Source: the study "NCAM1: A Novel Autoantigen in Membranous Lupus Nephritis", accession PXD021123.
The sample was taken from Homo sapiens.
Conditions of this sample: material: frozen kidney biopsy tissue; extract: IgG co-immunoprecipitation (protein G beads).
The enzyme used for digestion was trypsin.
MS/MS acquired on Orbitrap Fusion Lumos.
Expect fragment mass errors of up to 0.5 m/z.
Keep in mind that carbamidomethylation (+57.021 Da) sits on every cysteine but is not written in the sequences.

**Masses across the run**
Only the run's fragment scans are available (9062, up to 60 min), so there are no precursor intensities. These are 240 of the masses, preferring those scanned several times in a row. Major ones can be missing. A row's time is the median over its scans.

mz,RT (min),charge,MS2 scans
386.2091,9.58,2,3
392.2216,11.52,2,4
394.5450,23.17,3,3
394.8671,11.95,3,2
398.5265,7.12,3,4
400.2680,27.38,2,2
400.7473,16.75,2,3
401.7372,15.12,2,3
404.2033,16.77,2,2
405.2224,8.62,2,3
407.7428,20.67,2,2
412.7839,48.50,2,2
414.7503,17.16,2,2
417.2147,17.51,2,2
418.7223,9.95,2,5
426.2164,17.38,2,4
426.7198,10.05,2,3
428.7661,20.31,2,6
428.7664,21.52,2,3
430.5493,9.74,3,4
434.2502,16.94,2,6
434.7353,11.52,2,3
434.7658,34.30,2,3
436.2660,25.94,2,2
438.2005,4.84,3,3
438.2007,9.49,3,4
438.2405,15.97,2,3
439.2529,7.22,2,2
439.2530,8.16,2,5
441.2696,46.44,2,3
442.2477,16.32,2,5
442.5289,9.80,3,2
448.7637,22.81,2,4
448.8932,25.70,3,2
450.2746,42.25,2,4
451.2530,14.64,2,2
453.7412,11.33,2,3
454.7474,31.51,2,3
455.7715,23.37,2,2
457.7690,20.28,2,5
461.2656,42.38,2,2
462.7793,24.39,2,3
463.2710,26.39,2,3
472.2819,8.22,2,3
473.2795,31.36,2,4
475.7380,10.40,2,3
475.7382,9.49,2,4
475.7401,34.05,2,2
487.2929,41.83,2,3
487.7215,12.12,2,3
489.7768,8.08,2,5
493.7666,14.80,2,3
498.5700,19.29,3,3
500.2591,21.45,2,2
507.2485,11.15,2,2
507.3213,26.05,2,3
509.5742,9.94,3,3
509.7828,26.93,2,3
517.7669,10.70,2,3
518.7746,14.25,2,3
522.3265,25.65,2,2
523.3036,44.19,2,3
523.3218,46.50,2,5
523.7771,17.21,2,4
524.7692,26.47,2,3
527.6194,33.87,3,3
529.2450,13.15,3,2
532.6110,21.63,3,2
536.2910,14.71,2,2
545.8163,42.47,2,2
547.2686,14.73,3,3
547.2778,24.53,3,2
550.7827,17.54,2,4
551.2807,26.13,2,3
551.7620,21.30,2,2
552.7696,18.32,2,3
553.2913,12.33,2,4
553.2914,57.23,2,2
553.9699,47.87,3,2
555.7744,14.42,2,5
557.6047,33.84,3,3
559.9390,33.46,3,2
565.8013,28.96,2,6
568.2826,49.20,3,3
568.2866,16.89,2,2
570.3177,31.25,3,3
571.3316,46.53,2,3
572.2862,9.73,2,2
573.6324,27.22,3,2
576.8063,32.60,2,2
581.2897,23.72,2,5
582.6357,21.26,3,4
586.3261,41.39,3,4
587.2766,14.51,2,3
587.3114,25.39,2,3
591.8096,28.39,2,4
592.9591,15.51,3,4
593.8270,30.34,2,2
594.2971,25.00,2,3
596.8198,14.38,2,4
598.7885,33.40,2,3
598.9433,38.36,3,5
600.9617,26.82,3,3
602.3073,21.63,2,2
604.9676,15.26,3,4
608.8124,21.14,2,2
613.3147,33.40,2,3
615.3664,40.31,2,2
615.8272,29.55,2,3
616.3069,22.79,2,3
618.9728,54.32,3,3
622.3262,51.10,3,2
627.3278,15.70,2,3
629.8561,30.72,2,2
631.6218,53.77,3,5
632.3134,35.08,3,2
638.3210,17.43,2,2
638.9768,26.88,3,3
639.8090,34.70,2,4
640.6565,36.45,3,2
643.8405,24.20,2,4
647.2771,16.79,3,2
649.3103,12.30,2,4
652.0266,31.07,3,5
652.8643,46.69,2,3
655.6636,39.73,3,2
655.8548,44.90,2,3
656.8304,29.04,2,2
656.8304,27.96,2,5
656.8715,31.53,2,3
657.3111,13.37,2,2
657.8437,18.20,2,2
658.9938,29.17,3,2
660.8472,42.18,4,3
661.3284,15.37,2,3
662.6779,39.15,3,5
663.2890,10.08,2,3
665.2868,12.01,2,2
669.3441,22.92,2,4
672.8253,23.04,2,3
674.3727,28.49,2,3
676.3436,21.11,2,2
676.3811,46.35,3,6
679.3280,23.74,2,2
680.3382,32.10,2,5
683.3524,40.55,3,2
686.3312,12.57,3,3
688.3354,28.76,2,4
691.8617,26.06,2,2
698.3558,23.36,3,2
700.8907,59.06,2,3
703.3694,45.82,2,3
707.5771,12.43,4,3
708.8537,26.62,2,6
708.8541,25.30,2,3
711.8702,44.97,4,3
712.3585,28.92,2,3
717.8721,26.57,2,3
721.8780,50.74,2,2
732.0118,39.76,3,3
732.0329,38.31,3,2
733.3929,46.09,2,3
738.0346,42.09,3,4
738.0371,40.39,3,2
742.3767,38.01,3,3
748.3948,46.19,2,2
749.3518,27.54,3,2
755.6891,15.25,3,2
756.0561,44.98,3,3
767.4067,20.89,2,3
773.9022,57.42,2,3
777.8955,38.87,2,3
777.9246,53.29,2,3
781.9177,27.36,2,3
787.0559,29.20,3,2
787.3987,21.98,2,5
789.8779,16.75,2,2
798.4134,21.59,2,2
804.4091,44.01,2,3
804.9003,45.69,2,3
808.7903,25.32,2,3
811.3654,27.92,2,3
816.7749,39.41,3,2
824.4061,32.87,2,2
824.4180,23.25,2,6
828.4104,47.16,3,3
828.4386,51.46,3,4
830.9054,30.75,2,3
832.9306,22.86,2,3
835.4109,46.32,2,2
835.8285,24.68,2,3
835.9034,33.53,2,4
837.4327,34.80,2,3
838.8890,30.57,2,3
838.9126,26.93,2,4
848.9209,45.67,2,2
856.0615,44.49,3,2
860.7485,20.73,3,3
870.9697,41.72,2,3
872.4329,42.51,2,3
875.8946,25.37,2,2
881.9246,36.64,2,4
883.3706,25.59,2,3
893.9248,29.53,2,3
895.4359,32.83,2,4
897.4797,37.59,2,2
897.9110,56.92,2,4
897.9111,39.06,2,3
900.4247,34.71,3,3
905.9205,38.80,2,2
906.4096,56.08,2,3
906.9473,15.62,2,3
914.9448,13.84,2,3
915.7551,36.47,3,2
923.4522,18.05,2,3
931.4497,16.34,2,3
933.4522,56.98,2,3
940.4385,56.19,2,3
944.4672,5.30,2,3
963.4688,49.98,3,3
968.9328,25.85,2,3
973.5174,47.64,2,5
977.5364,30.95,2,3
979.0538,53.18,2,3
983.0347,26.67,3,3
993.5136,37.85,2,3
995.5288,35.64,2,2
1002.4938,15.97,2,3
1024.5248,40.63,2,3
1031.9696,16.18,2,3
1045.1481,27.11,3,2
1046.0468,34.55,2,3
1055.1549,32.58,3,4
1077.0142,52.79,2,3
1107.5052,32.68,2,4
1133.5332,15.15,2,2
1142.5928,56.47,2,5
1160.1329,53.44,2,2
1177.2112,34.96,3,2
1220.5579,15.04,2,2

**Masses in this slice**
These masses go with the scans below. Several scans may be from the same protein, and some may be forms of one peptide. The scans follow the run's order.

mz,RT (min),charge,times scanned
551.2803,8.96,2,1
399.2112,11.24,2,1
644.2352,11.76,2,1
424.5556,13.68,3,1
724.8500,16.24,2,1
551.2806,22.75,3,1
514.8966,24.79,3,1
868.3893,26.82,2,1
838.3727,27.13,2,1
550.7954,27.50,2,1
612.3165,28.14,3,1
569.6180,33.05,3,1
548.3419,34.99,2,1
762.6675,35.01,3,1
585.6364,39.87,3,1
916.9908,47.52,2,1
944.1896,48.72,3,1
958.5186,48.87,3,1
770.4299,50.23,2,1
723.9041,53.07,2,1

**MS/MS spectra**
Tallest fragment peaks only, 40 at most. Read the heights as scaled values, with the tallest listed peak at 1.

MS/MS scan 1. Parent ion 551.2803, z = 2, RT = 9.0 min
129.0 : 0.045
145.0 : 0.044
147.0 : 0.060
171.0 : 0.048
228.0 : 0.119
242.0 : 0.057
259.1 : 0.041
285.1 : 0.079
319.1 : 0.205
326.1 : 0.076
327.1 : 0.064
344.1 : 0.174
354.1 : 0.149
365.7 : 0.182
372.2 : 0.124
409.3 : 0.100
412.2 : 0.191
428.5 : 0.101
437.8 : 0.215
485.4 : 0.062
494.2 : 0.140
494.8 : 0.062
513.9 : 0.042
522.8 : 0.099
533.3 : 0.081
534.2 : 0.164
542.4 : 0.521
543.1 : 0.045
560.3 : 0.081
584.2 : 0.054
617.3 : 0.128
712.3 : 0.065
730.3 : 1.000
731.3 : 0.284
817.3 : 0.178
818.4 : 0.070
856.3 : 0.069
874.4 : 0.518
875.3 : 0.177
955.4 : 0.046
Peptide: QVEQGPSTGAK (90%)
From: Proline-rich protein 23D1 (PRR23D1, E9PI22)
Explained peaks: 147.0 is y1 | 560.3 is y6 | 617.3 is y7 | 874.4 is y9 | 437.8 is y9++ | 228.0 is b2 | 485.4 is b4 | 129.0 is y1-H2O | 542.4 is precursor-H2O++ | 875.3 is y9 isotope

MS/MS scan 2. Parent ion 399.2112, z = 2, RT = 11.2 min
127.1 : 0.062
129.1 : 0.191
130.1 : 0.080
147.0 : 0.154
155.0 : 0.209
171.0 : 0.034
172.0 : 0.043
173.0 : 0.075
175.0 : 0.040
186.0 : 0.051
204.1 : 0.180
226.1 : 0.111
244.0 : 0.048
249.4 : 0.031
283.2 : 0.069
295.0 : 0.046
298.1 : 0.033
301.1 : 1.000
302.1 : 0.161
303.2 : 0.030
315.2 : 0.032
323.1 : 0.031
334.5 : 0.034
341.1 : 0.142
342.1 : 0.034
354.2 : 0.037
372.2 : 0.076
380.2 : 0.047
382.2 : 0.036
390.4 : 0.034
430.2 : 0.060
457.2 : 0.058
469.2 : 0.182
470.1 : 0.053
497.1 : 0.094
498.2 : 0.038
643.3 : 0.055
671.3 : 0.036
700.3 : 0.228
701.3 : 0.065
Peptide: GAPAAEPGK (99%)
From: Inhibitor of nuclear factor kappa-B kinase-interacting protein (IKBIP, Q70UQ0)
Explained peaks: 147.0 is y1 | 204.1 is y2 | 301.1 is y3 | 430.2 is y4 | 226.1 is b3 | 497.1 is b6 | 186.0 is y2-H2O | 283.2 is y3-H2O | 469.2 is a6 | 129.1 is b2 or y1-H2O | 498.2 is b6 isotope

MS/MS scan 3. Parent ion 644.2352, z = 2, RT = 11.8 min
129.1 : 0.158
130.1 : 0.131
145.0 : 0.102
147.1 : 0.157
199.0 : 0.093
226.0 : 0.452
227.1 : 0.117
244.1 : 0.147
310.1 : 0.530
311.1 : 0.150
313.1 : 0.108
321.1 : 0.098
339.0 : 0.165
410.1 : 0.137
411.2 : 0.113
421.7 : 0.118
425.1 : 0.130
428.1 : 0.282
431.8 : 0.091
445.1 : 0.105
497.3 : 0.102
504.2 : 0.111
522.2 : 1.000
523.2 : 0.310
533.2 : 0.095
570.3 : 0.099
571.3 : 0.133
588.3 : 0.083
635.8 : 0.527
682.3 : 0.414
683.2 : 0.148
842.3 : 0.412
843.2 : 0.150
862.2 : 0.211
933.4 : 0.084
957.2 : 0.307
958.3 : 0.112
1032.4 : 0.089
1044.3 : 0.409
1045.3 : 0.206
Peptide: ENSDCCPDYK (99%)
From: Tubulointerstitial nephritis antigen (TINAG, Q9UJW2)
Explained peaks: 147.1 is y1 | 310.1 is y2 | 425.1 is y3 | 522.2 is y4 | 682.3 is y5 | 842.3 is y6 | 421.7 is y6++ | 957.2 is y7 | 1044.3 is y8 | 244.1 is b2 | 129.1 is y1-H2O | 504.2 is y4-H2O | 226.0 is b2-H2O | 313.1 is b3-H2O | 428.1 is b4-H2O | 523.2 is y4 isotope | 683.2 is y5 isotope | 843.2 is y6 isotope | 958.3 is y7 isotope | 1045.3 is y8 isotope

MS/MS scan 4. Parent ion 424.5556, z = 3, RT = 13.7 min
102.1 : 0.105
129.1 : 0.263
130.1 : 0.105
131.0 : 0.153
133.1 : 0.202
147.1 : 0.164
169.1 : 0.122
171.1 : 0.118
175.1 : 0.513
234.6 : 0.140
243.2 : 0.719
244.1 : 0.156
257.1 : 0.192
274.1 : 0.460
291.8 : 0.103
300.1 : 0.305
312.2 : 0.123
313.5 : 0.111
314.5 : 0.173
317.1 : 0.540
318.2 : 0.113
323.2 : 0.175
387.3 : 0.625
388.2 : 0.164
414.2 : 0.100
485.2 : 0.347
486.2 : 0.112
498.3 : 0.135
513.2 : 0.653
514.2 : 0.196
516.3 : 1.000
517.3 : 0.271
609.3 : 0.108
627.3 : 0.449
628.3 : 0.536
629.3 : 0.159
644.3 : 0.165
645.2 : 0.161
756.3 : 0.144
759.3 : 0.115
Peptide: CRPVN(deam)QEIVR (80%) / CRPVNQ(deam)EIVR (15%)
The fragments leave the site open.
From: Basement membrane-specific heparan sulfate proteoglycan core protein (HSPG2, P98160)
Explained peaks under the best match: 175.1 is y1 | 274.1 is y2 | 387.3 is y3 | 516.3 is y4 | 644.3 is y5 | 759.3 is y6 | 317.1 is b2 | 414.2 is b3 | 513.2 is b4 | 628.3 is b5 | 756.3 is b6 | 498.3 is y4-H2O | 300.1 is b2-NH3 | 133.1 is a1 | 485.2 is a4 | 257.1 is y2-NH3 or b4++ | 388.2 is y3 isotope | 514.2 is b4 isotope | 517.3 is y4 isotope | 629.3 is b5 isotope

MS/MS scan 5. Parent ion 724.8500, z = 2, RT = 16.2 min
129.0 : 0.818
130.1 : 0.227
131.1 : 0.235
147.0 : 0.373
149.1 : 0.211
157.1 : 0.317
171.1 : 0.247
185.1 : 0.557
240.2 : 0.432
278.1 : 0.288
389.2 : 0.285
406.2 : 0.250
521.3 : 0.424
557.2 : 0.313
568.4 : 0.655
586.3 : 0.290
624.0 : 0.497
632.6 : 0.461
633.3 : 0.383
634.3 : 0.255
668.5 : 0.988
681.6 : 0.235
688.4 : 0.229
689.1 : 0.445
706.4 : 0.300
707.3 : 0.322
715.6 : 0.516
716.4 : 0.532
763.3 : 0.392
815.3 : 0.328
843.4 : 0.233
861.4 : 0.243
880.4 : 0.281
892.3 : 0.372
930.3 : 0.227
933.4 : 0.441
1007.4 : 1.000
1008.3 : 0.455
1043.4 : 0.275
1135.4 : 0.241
Peptide: IAEKDEEIDQMK (99%)
From: Myosin-1 (MYH1, P12882)
Explained peaks: 147.0 is y1 | 278.1 is y2 | 406.2 is y3 | 521.3 is y4 | 634.3 is y5 | 763.3 is y6 | 892.3 is y7 | 1007.4 is y8 | 1135.4 is y9 | 568.4 is y9++ | 632.6 is y10++ | 668.5 is y11++ | 185.1 is b2 | 557.2 is b5 | 815.3 is b7 | 1043.4 is b9 | 586.3 is b10++ | 129.0 is y1-H2O | 389.2 is y3-NH3 | 157.1 is a2 | 715.6 is precursor-H2O++ | 1008.3 is y8 isotope

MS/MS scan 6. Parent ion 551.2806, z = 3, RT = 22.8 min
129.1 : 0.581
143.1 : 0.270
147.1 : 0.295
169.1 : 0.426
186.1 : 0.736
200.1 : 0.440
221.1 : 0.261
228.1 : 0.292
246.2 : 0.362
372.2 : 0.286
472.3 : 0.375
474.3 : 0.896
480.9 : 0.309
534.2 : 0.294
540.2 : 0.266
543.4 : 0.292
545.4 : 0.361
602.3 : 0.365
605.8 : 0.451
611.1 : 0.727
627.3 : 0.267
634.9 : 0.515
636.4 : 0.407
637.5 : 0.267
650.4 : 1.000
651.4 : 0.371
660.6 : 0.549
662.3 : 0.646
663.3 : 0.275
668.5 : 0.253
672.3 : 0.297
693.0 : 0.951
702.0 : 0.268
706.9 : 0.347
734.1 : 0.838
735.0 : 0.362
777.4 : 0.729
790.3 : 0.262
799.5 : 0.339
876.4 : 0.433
Peptide: GQFVMEHHTLPEVK (99%)
From: Extracellular matrix organizing protein FRAS1 (FRAS1, Q86XX4)
Explained peaks: 147.1 is y1 | 246.2 is y2 | 472.3 is y4 | 480.9 is y8++ | 611.1 is y10++ | 660.6 is y11++ | 734.1 is y12++ | 186.1 is b2 | 534.2 is b9++ | 129.1 is y1-H2O | 228.1 is y2-H2O

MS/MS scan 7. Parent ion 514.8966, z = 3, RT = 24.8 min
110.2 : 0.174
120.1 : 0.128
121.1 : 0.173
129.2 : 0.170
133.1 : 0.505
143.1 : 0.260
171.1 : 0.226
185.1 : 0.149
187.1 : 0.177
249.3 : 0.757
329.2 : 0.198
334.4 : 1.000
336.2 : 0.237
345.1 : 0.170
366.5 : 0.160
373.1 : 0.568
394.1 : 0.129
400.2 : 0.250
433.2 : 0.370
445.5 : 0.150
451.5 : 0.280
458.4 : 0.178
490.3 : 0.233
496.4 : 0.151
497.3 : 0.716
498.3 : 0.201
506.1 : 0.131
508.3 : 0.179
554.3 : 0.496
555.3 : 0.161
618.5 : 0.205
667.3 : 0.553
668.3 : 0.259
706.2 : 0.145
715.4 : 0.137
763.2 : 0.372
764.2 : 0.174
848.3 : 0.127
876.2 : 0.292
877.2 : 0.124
Peptide: (ac)-AASTDM(ox)AGLEESFR (80%)
From: Tubulin polymerization-promoting protein family member 3 (TPPP3, Q9BW30), if the peptide is right
Explained peaks: 667.3 is y5 | 334.4 is y5++ | 715.4 is y13++ | 185.1 is b2 | 373.1 is b4 | 706.2 is b7 | 763.2 is b8 | 876.2 is b9 | 120.1 is imm F | 668.3 is y5 isotope | 764.2 is b8 isotope | 877.2 is b9 isotope

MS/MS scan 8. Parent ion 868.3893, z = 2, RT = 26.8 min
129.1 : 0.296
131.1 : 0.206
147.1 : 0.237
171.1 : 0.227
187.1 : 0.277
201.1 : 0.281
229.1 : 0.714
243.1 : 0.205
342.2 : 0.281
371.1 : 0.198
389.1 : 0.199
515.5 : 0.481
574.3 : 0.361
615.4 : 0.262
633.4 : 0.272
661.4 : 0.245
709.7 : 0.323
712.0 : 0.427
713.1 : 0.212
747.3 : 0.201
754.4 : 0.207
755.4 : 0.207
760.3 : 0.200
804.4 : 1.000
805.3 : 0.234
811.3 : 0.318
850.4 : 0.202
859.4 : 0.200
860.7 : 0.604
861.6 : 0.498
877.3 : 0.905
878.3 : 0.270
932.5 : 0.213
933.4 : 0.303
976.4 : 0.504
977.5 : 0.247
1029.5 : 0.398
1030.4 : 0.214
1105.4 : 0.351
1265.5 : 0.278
Peptide: VELECEVSEDDANVK (99%)
From: Myosin-binding protein C, slow-type (MYBPC1, Q00872)
Explained peaks: 147.1 is y1 | 661.4 is y6 | 877.3 is y8 | 976.4 is y9 | 1105.4 is y10 | 1265.5 is y11 | 633.4 is y11++ | 754.4 is y13++ | 229.1 is b2 | 342.2 is b3 | 760.3 is b6 | 129.1 is y1-H2O | 201.1 is a2 | 878.3 is y8 isotope | 977.5 is y9 isotope

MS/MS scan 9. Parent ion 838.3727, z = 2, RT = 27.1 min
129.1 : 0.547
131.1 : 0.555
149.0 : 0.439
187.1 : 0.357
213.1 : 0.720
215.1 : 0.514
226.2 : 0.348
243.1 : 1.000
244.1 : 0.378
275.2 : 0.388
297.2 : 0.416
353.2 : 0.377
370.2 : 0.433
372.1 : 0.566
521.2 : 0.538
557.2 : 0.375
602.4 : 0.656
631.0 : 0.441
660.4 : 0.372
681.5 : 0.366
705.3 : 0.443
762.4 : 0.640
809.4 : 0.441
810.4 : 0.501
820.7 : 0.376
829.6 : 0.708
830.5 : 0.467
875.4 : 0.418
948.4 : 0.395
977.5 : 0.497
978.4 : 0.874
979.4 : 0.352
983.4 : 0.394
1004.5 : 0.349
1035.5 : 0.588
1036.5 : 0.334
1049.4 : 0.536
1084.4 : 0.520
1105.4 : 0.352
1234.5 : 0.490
Peptide: GDAGQYTCYASNIAGK (90%)
From: Titin (TTN, Q8WZ42)
Explained peaks: 275.2 is y3 | 660.4 is y7 | 983.4 is y9 | 1084.4 is y10 | 129.1 is y1-H2O | 370.2 is y4-H2O | 829.6 is precursor-H2O++

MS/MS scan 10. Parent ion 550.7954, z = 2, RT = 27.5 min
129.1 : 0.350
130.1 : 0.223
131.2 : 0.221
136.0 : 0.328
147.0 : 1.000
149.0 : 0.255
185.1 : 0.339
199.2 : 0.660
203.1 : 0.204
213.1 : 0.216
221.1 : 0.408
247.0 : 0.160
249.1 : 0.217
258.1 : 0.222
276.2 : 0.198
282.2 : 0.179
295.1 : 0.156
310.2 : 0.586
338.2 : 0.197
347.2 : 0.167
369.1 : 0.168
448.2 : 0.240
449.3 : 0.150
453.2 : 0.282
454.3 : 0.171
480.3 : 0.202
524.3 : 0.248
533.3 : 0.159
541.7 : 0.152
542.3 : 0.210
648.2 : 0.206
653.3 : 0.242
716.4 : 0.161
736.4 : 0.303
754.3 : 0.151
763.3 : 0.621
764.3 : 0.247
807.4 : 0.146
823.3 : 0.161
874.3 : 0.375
Peptide: (pyro)-QTEVLVTAEK (99%)
From: Protein angel homolog 2 (ANGEL2, Q5VTE6)
Explained peaks: 147.0 is y1 | 276.2 is y2 | 347.2 is y3 | 448.2 is y4 | 213.1 is b2 | 653.3 is b6 | 754.3 is b7 | 129.1 is y1-H2O | 258.1 is y2-H2O | 736.4 is b7-H2O | 807.4 is b8-H2O | 185.1 is a2 | 541.7 is precursor-H2O++

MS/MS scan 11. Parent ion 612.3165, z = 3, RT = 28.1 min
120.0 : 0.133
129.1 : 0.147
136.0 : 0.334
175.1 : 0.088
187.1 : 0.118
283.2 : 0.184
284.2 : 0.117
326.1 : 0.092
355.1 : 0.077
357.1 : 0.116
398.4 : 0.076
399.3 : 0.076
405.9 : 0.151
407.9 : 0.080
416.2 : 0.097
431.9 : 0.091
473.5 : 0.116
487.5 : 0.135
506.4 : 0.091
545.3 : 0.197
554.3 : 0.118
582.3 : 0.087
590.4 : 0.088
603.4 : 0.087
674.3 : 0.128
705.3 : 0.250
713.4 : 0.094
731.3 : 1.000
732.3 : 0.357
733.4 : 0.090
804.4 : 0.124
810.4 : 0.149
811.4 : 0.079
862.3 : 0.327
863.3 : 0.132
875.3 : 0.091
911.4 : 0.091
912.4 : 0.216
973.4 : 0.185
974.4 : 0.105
Peptide: KKPLDIDYMGEEQLR (99%)
From: Troponin T, slow skeletal muscle (TNNT1, P13805)
Explained peaks: 175.1 is y1 | 416.2 is y3 | 545.3 is y4 | 674.3 is y5 | 731.3 is y6 | 862.3 is y7 | 431.9 is y7++ | 129.1 is b2++ | 582.3 is b5 | 810.4 is b7 | 405.9 is b7++ | 973.4 is b8 | 487.5 is b8++ | 398.4 is y3-H2O | 713.4 is y6-H2O | 326.1 is a3 | 554.3 is a5 or b14+++ | 136.0 is imm Y | 732.3 is y6 isotope | 811.4 is b7 isotope | 863.3 is y7 isotope | 974.4 is b8 isotope

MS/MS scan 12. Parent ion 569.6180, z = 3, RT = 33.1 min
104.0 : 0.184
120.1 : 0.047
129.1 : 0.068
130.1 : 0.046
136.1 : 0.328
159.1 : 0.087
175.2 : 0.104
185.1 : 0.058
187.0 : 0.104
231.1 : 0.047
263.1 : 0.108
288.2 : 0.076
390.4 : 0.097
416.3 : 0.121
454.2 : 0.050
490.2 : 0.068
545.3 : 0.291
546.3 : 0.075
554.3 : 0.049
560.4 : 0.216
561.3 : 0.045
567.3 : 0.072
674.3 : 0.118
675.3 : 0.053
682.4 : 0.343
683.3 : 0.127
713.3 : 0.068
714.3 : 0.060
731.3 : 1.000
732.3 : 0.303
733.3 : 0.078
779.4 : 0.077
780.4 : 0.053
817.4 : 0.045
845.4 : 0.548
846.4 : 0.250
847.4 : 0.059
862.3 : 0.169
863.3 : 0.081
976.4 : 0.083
Compared with scan 11, this peptide measures about 128.10 Da lighter. Shared peaks include scan 11's y1, y3, y4, y5, y6 and y7. Shifted by that mass: that scan's b5 to 454.2 (b4 here), b7 to 682.4 (b6 here), b8 to 845.4 (b7 here).
Peptide: KPLDIDYMGEEQLR (99%)
From: Troponin T, slow skeletal muscle (TNNT1, P13805)
Explained peaks: 175.2 is y1 | 288.2 is y2 | 416.3 is y3 | 545.3 is y4 | 674.3 is y5 | 731.3 is y6 | 862.3 is y7 | 454.2 is b4 | 567.3 is b5 | 682.4 is b6 | 845.4 is b7 | 976.4 is b8 | 713.3 is y6-H2O | 104.0 is imm M | 136.1 is imm Y | 546.3 is y4 isotope | 675.3 is y5 isotope | 683.3 is b6 isotope | 732.3 is y6 isotope | 846.4 is b7 isotope | 863.3 is y7 isotope

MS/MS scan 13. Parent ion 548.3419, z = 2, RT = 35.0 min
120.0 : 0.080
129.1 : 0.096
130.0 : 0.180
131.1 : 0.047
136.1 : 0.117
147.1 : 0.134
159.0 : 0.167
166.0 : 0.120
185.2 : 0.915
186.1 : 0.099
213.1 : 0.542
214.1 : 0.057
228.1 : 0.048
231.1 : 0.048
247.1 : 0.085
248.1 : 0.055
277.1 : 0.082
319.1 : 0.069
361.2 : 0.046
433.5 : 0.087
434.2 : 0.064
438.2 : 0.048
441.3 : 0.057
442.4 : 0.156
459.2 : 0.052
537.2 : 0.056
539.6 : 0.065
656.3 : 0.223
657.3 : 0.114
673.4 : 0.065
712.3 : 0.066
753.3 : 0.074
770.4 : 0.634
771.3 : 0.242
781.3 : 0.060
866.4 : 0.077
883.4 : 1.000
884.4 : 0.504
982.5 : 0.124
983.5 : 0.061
Peptide: IVLPAIDNIK (99%)
From: Polypeptide N-acetylgalactosaminyltransferase 9 (GALNT9, Q9HCQ5)
Explained peaks: 147.1 is y1 | 673.4 is y6 | 770.4 is y7 | 883.4 is y8 | 442.4 is y8++ | 982.5 is y9 | 213.1 is b2 | 129.1 is y1-H2O | 130.0 is y1-NH3 | 656.3 is y6-NH3 | 753.3 is y7-NH3 | 866.4 is y8-NH3 | 185.2 is a2 | 657.3 is y6-NH3 isotope | 771.3 is y7 isotope | 884.4 is y8 isotope | 983.5 is y9 isotope

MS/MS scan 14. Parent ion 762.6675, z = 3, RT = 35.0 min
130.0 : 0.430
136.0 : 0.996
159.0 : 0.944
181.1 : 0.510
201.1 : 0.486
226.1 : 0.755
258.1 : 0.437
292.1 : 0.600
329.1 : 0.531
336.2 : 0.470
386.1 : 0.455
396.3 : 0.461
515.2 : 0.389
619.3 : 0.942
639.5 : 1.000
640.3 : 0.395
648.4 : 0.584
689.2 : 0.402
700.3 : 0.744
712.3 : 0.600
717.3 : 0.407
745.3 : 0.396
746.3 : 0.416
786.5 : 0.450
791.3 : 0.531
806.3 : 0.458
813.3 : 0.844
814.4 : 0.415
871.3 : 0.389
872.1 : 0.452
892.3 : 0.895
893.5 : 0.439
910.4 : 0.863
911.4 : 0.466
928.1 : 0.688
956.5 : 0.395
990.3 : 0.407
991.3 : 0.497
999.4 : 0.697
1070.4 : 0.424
Peptide: YQPCAWGQPQCPQSIM(ox)YR (90%)
From: EMILIN-1 (EMILIN1, Q9Y6C2)
Explained peaks: 813.3 is y6 | 910.4 is y7 | 1070.4 is y8 | 648.4 is y10++ | 712.3 is y11++ | 292.1 is b2 | 806.3 is b6 | 991.3 is b8 | 689.2 is b11++ | 892.3 is b15-H2O++ or y7-H2O | 136.0 is imm Y | 159.0 is imm W | 814.4 is y6 isotope | 911.4 is y7 isotope

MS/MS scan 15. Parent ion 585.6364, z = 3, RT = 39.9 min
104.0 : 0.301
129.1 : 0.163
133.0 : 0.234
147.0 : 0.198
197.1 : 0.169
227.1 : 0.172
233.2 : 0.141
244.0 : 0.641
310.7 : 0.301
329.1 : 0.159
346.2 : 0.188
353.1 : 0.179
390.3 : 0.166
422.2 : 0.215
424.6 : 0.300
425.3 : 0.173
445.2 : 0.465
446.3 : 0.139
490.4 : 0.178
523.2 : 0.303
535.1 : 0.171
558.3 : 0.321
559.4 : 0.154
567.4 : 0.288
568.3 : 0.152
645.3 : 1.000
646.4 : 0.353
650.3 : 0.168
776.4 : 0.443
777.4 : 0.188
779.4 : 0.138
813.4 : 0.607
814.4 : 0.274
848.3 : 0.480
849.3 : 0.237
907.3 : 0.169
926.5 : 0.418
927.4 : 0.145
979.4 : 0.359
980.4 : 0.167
Peptide: GIHNTPLDMMSIVQAK (99%)
From: Nebulin (NEB, P20929)
Explained peaks: 147.0 is y1 | 346.2 is y3 | 445.2 is y4 | 558.3 is y5 | 645.3 is y6 | 776.4 is y7 | 907.3 is y8 | 422.2 is b4 | 523.2 is b5 | 310.7 is b6++ | 848.3 is b8 | 424.6 is b8++ | 979.4 is b9 | 490.4 is b9++ | 129.1 is y1-H2O | 329.1 is y3-NH3 | 104.0 is imm M | 446.3 is y4 isotope | 559.4 is y5 isotope | 646.4 is y6 isotope | 777.4 is y7 isotope | 980.4 is b9 isotope

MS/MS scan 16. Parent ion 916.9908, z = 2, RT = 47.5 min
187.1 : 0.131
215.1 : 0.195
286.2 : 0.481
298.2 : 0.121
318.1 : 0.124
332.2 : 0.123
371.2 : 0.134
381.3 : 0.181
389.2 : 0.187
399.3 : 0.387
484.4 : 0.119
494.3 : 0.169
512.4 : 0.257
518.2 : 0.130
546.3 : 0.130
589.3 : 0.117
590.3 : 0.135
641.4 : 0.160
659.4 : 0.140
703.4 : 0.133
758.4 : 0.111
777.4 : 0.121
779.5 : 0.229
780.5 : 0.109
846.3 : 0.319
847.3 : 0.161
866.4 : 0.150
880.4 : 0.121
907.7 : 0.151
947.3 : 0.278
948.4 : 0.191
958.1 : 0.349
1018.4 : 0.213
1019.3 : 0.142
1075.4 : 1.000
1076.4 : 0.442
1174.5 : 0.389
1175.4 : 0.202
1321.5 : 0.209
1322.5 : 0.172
Peptide: TLALLFVGATGAEAEAGGGK (99%)
From: Myosin-1 (MYH1, P12882)
Explained peaks: 318.1 is y4 | 389.2 is y5 | 518.2 is y6 | 589.3 is y7 | 846.3 is y10 | 947.3 is y11 | 1018.4 is y12 | 1075.4 is y13 | 1174.5 is y14 | 1321.5 is y15 | 866.4 is y19++ | 215.1 is b2 | 286.2 is b3 | 399.3 is b4 | 512.4 is b5 | 659.4 is b6 | 758.4 is b7 | 381.3 is b4-H2O | 494.3 is b5-H2O | 641.4 is b6-H2O | 187.1 is a2 | 484.4 is a5 | 371.2 is a4 or y5-H2O | 847.3 is y10 isotope | 948.4 is y11 isotope | 1019.3 is y12 isotope | 1076.4 is y13 isotope | 1175.4 is y14 isotope | 1322.5 is y15 isotope

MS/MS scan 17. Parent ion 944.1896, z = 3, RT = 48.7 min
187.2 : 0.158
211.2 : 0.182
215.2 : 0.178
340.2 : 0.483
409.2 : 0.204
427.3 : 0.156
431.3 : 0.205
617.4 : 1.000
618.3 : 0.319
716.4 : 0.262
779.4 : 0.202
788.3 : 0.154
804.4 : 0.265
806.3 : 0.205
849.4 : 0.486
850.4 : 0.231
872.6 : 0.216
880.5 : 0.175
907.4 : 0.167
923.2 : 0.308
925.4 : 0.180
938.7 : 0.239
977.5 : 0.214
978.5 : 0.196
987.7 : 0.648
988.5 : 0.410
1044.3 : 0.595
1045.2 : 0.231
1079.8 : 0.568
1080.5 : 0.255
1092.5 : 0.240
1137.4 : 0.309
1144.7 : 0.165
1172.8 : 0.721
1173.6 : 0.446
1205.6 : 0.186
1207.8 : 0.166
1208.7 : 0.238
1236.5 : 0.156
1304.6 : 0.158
Peptide: LTNSAGEAIETLNVIVLDKPGPPTGPVK (90%)
From: Titin (TTN, Q8WZ42)
Explained peaks: 849.4 is y9 | 977.5 is y10 | 1092.5 is y11 | 1205.6 is y12 | 1304.6 is y13 | 872.6 is y17++ | 923.2 is y18++ | 987.7 is y19++ | 1044.3 is y20++ | 1079.8 is y21++ | 1172.8 is y23++ | 215.2 is b2 | 804.4 is b16-H2O++ | 187.2 is a2 | 850.4 is y9 isotope

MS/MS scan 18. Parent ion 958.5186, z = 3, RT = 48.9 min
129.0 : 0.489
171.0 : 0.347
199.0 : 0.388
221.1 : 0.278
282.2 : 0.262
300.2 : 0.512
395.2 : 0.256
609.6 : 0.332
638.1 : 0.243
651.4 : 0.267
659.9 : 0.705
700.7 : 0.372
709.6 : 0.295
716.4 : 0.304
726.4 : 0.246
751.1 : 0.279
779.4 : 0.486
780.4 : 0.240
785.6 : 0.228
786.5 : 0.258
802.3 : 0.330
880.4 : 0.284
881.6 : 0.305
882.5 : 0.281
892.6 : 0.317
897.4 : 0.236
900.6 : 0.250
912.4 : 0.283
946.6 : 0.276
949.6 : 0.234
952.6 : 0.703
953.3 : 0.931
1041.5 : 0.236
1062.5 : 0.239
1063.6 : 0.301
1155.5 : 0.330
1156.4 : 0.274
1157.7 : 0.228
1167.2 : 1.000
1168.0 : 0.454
Peptide: VVTLKPTVLEHTVTSLNEGEQYLFR (99%)
From: Titin (TTN, Q8WZ42)
Explained peaks: 726.4 is y5 | 912.4 is y7 | 1041.5 is y8 | 1155.5 is y9 | 897.4 is y15++ | 1167.2 is y20++ | 892.6 is y23+++ | 199.0 is b2 | 300.2 is b3 | 609.6 is b11++ | 659.9 is b12++ | 709.6 is b13++ | 900.6 is b24+++ | 282.2 is b3-H2O | 395.2 is b4-H2O | 1062.5 is b10-H2O | 1063.6 is b10-NH3 | 751.1 is b14-H2O++ | 171.0 is a2 | 651.4 is b12-NH3++ or b12-H2O++ | 952.6 is precursor-H2O+++ | 1156.4 is y9 isotope

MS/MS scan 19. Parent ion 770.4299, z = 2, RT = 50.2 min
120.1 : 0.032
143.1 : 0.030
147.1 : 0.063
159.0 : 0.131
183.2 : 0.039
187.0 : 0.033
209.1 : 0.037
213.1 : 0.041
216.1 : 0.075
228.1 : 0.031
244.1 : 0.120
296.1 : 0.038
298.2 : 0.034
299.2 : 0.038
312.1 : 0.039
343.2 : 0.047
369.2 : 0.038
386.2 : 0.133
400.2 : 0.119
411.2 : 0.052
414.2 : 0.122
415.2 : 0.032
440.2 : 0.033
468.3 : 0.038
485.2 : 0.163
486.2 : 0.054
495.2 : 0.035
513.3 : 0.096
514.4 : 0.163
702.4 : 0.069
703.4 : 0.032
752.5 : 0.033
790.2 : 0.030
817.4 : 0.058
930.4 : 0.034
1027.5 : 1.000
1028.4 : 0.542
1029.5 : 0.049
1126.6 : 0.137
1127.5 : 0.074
Peptide: GIGWVPIDSLEVVR (90%)
From: Nebulin (NEB, P20929)
Explained peaks: 702.4 is y6 | 817.4 is y7 | 930.4 is y8 | 1027.5 is y9 | 514.4 is y9++ | 1126.6 is y10 | 228.1 is b3 | 414.2 is b4 | 513.3 is b5 | 400.2 is y7-H2O++ | 495.2 is b5-H2O | 143.1 is a2 | 386.2 is a4 | 485.2 is a5 or y4-NH3 | 159.0 is imm W | 415.2 is b4 isotope | 703.4 is y6 isotope | 1028.4 is y9 isotope | 1127.5 is y10 isotope

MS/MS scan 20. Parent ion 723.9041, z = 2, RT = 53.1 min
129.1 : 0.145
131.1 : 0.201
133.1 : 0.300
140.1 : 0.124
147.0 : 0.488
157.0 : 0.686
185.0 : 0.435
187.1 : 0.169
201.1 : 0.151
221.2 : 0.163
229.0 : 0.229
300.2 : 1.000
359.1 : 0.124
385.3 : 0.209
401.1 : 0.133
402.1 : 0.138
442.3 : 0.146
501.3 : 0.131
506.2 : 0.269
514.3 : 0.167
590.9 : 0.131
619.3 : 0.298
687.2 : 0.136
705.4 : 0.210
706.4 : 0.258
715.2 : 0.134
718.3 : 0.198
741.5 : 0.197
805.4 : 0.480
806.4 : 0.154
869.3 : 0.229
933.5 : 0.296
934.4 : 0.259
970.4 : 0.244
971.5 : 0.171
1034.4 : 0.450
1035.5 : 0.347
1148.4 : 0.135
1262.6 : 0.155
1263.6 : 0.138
Peptide: ALDLTQWLM(ox)VLK (99%)
From: Sarcoplasmic/endoplasmic reticulum calcium ATPase 1 (ATP2A1, O14983)
Explained peaks: 147.0 is y1 | 359.1 is y3 | 506.2 is y4 | 619.3 is y5 | 805.4 is y6 | 933.5 is y7 | 1034.4 is y8 | 1262.6 is y10 | 185.0 is b2 | 300.2 is b3 | 514.3 is b5 | 129.1 is y1-H2O | 157.0 is a2 | 385.3 is a4 | 806.4 is y6 isotope | 1035.5 is y8 isotope | 1263.6 is y10 isotope

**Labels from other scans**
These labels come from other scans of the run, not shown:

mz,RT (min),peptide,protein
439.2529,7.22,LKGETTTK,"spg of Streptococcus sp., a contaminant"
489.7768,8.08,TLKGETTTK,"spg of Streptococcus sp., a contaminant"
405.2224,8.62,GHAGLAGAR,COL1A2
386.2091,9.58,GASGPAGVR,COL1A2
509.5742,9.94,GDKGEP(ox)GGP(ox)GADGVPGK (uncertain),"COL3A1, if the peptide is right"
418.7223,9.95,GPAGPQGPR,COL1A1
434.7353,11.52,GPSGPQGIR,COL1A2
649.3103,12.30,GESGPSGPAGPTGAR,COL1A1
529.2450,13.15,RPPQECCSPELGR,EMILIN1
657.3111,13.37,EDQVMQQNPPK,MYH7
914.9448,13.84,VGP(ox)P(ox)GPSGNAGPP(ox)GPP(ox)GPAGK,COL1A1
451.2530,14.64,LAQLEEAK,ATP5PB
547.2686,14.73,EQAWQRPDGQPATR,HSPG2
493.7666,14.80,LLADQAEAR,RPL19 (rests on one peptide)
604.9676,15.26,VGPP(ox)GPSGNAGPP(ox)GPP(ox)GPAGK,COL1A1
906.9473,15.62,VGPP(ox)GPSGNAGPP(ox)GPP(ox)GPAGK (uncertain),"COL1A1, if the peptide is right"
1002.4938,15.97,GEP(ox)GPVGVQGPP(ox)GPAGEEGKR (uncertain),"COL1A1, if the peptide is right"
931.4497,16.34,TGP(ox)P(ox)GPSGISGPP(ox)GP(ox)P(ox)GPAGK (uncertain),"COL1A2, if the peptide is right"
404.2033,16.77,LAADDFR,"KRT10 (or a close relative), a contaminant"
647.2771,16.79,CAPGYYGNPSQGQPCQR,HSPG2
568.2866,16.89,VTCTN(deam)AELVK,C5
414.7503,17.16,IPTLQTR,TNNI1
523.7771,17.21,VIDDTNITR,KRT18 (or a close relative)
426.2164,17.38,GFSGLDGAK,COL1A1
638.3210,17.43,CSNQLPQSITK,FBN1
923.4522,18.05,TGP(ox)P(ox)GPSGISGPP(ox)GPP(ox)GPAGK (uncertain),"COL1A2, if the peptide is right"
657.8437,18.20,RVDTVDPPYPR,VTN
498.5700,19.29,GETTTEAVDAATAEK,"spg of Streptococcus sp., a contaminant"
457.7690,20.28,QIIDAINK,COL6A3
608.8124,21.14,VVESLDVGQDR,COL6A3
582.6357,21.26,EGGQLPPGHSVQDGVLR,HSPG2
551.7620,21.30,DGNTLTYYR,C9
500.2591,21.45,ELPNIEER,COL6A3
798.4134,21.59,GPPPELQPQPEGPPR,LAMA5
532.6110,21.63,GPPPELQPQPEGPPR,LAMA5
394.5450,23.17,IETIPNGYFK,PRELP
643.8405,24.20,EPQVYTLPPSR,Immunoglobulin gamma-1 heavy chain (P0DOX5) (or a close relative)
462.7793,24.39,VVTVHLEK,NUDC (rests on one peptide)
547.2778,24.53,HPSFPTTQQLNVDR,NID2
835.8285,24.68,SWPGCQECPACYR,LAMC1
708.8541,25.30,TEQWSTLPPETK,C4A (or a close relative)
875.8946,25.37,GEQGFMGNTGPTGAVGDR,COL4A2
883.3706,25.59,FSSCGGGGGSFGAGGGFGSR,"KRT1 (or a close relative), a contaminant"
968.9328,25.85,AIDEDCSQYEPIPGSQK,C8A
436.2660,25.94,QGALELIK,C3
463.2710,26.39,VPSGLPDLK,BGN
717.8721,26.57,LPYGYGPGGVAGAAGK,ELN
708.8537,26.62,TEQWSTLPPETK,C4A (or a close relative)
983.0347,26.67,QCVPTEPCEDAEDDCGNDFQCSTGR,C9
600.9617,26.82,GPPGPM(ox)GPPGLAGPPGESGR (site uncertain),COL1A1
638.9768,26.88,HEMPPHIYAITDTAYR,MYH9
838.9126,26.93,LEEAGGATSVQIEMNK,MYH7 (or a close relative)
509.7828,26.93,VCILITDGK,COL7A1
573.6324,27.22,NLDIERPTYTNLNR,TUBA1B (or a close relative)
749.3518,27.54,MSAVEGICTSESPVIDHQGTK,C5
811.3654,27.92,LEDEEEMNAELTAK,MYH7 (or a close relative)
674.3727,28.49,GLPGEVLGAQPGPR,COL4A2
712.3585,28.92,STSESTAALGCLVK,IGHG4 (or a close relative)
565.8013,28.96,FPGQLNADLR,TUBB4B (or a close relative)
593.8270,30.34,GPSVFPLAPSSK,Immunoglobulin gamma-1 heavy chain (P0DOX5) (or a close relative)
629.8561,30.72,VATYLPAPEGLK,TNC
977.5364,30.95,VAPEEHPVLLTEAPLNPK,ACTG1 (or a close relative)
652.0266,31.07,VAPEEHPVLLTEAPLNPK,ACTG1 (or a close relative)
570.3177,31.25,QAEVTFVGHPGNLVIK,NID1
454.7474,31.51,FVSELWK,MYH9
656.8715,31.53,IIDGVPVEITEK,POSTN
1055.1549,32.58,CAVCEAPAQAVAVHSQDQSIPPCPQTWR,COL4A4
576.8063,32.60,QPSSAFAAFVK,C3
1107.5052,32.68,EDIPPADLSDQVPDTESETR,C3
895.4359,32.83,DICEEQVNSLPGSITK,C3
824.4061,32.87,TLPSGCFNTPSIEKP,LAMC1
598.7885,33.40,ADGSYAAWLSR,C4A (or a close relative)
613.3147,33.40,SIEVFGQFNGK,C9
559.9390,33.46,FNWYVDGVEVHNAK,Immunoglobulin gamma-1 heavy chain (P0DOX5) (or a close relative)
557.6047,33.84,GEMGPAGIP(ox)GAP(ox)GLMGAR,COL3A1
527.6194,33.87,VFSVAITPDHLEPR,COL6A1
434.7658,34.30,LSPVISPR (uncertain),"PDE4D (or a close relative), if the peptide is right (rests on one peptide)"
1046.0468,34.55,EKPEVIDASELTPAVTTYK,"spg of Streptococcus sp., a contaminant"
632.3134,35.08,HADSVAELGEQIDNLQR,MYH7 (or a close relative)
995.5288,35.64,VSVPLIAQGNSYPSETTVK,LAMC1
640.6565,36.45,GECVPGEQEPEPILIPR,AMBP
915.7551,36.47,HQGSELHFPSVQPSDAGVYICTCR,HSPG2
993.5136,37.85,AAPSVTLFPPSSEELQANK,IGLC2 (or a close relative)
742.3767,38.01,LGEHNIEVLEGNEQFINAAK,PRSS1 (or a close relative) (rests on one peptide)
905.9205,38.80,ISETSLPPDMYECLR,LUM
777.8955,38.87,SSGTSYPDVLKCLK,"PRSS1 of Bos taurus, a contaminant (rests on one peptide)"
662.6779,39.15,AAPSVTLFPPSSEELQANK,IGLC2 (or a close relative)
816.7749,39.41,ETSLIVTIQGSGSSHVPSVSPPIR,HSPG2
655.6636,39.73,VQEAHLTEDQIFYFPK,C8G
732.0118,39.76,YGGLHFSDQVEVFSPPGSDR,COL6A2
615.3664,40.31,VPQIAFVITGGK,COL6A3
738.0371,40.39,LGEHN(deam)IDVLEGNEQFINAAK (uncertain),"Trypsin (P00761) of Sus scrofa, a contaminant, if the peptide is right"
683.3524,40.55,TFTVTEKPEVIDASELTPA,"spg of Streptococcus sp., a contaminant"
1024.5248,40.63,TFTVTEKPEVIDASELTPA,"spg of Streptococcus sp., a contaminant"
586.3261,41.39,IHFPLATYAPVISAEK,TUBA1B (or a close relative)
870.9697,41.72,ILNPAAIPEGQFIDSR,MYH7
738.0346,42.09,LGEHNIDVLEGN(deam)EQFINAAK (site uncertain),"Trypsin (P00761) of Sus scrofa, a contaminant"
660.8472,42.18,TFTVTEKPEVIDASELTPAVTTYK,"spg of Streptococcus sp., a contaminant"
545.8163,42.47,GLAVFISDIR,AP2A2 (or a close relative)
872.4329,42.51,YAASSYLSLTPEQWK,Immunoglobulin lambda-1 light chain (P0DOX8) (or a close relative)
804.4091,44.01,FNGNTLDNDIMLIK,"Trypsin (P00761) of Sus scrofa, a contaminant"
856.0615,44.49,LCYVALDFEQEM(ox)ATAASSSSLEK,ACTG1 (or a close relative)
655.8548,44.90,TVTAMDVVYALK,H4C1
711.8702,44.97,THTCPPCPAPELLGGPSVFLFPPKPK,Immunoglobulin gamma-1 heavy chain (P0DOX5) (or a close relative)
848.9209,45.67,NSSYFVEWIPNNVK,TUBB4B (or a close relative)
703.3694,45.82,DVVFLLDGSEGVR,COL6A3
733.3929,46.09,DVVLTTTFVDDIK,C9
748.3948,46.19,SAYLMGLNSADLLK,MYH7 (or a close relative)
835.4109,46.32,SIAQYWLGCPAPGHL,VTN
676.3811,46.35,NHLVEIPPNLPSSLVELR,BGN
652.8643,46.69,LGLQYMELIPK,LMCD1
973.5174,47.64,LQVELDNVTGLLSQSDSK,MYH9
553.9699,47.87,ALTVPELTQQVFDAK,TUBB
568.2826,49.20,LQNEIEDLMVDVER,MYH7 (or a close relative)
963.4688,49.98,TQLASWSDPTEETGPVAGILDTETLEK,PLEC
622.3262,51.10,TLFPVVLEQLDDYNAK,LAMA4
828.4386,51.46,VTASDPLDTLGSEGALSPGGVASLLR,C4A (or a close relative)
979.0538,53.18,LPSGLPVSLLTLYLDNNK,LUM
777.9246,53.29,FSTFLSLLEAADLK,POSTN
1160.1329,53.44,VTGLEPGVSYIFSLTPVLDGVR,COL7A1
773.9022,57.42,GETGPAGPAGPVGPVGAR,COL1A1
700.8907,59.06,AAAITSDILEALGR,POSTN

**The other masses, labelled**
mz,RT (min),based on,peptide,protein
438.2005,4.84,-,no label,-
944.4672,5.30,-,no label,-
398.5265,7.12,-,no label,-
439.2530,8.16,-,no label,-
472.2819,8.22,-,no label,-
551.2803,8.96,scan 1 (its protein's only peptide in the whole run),QVEQGPSTGAK,PRR23D1 (rests on one peptide)
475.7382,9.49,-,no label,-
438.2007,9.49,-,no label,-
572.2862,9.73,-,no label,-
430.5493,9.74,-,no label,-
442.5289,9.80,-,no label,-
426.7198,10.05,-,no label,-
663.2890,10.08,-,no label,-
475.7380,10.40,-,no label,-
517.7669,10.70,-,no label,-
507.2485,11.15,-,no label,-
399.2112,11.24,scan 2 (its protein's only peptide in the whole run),GAPAAEPGK,IKBIP (rests on one peptide)
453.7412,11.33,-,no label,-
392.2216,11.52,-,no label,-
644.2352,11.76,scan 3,ENSDCCPDYK,TINAG
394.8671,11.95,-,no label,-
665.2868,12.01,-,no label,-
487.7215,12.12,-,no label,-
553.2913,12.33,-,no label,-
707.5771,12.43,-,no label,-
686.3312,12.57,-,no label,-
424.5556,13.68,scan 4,CRPVN(deam)QEIVR (site uncertain),HSPG2
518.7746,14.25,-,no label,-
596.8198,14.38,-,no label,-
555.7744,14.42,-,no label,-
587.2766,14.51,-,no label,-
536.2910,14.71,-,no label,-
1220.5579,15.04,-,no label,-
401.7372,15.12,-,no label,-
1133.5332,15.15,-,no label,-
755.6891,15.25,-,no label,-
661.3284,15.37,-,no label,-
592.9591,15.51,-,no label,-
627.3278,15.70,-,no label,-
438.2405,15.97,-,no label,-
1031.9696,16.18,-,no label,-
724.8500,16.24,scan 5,IAEKDEEIDQMK,MYH1
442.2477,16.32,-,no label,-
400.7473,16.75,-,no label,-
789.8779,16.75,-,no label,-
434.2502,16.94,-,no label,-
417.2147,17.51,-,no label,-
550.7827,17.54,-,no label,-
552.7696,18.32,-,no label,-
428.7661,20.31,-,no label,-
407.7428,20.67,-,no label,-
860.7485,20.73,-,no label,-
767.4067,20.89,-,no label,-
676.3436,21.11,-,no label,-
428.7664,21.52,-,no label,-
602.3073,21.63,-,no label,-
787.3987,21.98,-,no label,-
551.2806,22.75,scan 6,GQFVMEHHTLPEVK,FRAS1
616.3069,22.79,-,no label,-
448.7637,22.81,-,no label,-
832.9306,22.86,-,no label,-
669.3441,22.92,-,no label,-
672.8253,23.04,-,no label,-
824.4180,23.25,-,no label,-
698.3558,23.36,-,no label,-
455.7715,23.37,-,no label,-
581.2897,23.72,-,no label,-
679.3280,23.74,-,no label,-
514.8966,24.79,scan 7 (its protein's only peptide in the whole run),(ac)-AASTDM(ox)AGLEESFR (uncertain),"TPPP3, if the peptide is right (rests on one peptide)"
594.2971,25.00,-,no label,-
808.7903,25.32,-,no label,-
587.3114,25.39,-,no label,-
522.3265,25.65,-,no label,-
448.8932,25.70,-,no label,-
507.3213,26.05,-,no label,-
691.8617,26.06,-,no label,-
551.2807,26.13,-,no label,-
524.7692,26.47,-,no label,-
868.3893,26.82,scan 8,VELECEVSEDDANVK,MYBPC1
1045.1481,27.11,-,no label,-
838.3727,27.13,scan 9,GDAGQYTCYASNIAGK,TTN
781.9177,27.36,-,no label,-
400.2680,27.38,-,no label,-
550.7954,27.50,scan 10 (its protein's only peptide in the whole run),(pyro)-QTEVLVTAEK,ANGEL2 (rests on one peptide)
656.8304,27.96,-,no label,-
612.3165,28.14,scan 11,KKPLDIDYMGEEQLR,TNNT1
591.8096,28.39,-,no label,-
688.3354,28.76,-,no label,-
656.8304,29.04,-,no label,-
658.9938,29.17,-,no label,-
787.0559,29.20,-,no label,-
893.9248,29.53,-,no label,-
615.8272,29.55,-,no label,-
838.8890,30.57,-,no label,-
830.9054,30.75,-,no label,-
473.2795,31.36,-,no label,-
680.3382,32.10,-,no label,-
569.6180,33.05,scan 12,KPLDIDYMGEEQLR,TNNT1
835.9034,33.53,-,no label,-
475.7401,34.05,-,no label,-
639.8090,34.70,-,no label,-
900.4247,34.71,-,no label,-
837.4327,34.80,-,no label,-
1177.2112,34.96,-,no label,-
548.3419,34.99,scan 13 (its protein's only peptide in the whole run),IVLPAIDNIK,GALNT9 (rests on one peptide)
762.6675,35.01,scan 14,YQPCAWGQPQCPQSIM(ox)YR,EMILIN1
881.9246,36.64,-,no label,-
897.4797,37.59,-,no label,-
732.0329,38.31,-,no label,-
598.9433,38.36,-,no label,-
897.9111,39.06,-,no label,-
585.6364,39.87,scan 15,GIHNTPLDMMSIVQAK,NEB
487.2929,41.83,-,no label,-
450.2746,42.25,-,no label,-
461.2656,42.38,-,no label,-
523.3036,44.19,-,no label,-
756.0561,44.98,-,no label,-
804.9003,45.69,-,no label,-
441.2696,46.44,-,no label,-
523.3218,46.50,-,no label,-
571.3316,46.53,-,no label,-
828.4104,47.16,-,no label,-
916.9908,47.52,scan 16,TLALLFVGATGAEAEAGGGK,MYH1
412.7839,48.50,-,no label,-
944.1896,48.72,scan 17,LTNSAGEAIETLNVIVLDKPGPPTGPVK,TTN
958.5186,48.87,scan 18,VVTLKPTVLEHTVTSLNEGEQYLFR,TTN
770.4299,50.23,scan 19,GIGWVPIDSLEVVR,NEB
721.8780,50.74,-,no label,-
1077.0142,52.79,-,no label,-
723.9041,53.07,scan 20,ALDLTQWLM(ox)VLK,ATP2A1
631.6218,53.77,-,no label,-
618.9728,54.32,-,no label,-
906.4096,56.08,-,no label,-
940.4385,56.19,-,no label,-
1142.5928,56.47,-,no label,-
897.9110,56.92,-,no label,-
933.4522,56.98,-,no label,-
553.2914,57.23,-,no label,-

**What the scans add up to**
- Scans 5 and 16: 2 peptides of Myosin-1 (MYH1, P12882). These scans cover residues 619-638 and 1580-1591 of its 1939 residues.
- Scans 9, 17 and 18: 3 peptides of Titin (TTN, Q8WZ42). These scans cover residues 8204-8219, 23149-23176 and 30611-30635 of its 34350 residues.
- Scans 11 and 12: 2 peptides of Troponin T, slow skeletal muscle (TNNT1, P13805). These scans cover residues 190-204 of its 278 residues.
- Scans 15 and 19: 2 peptides of Nebulin (NEB, P20929). These scans cover residues 3636-3649 and 4299-4314 of its 8525 residues.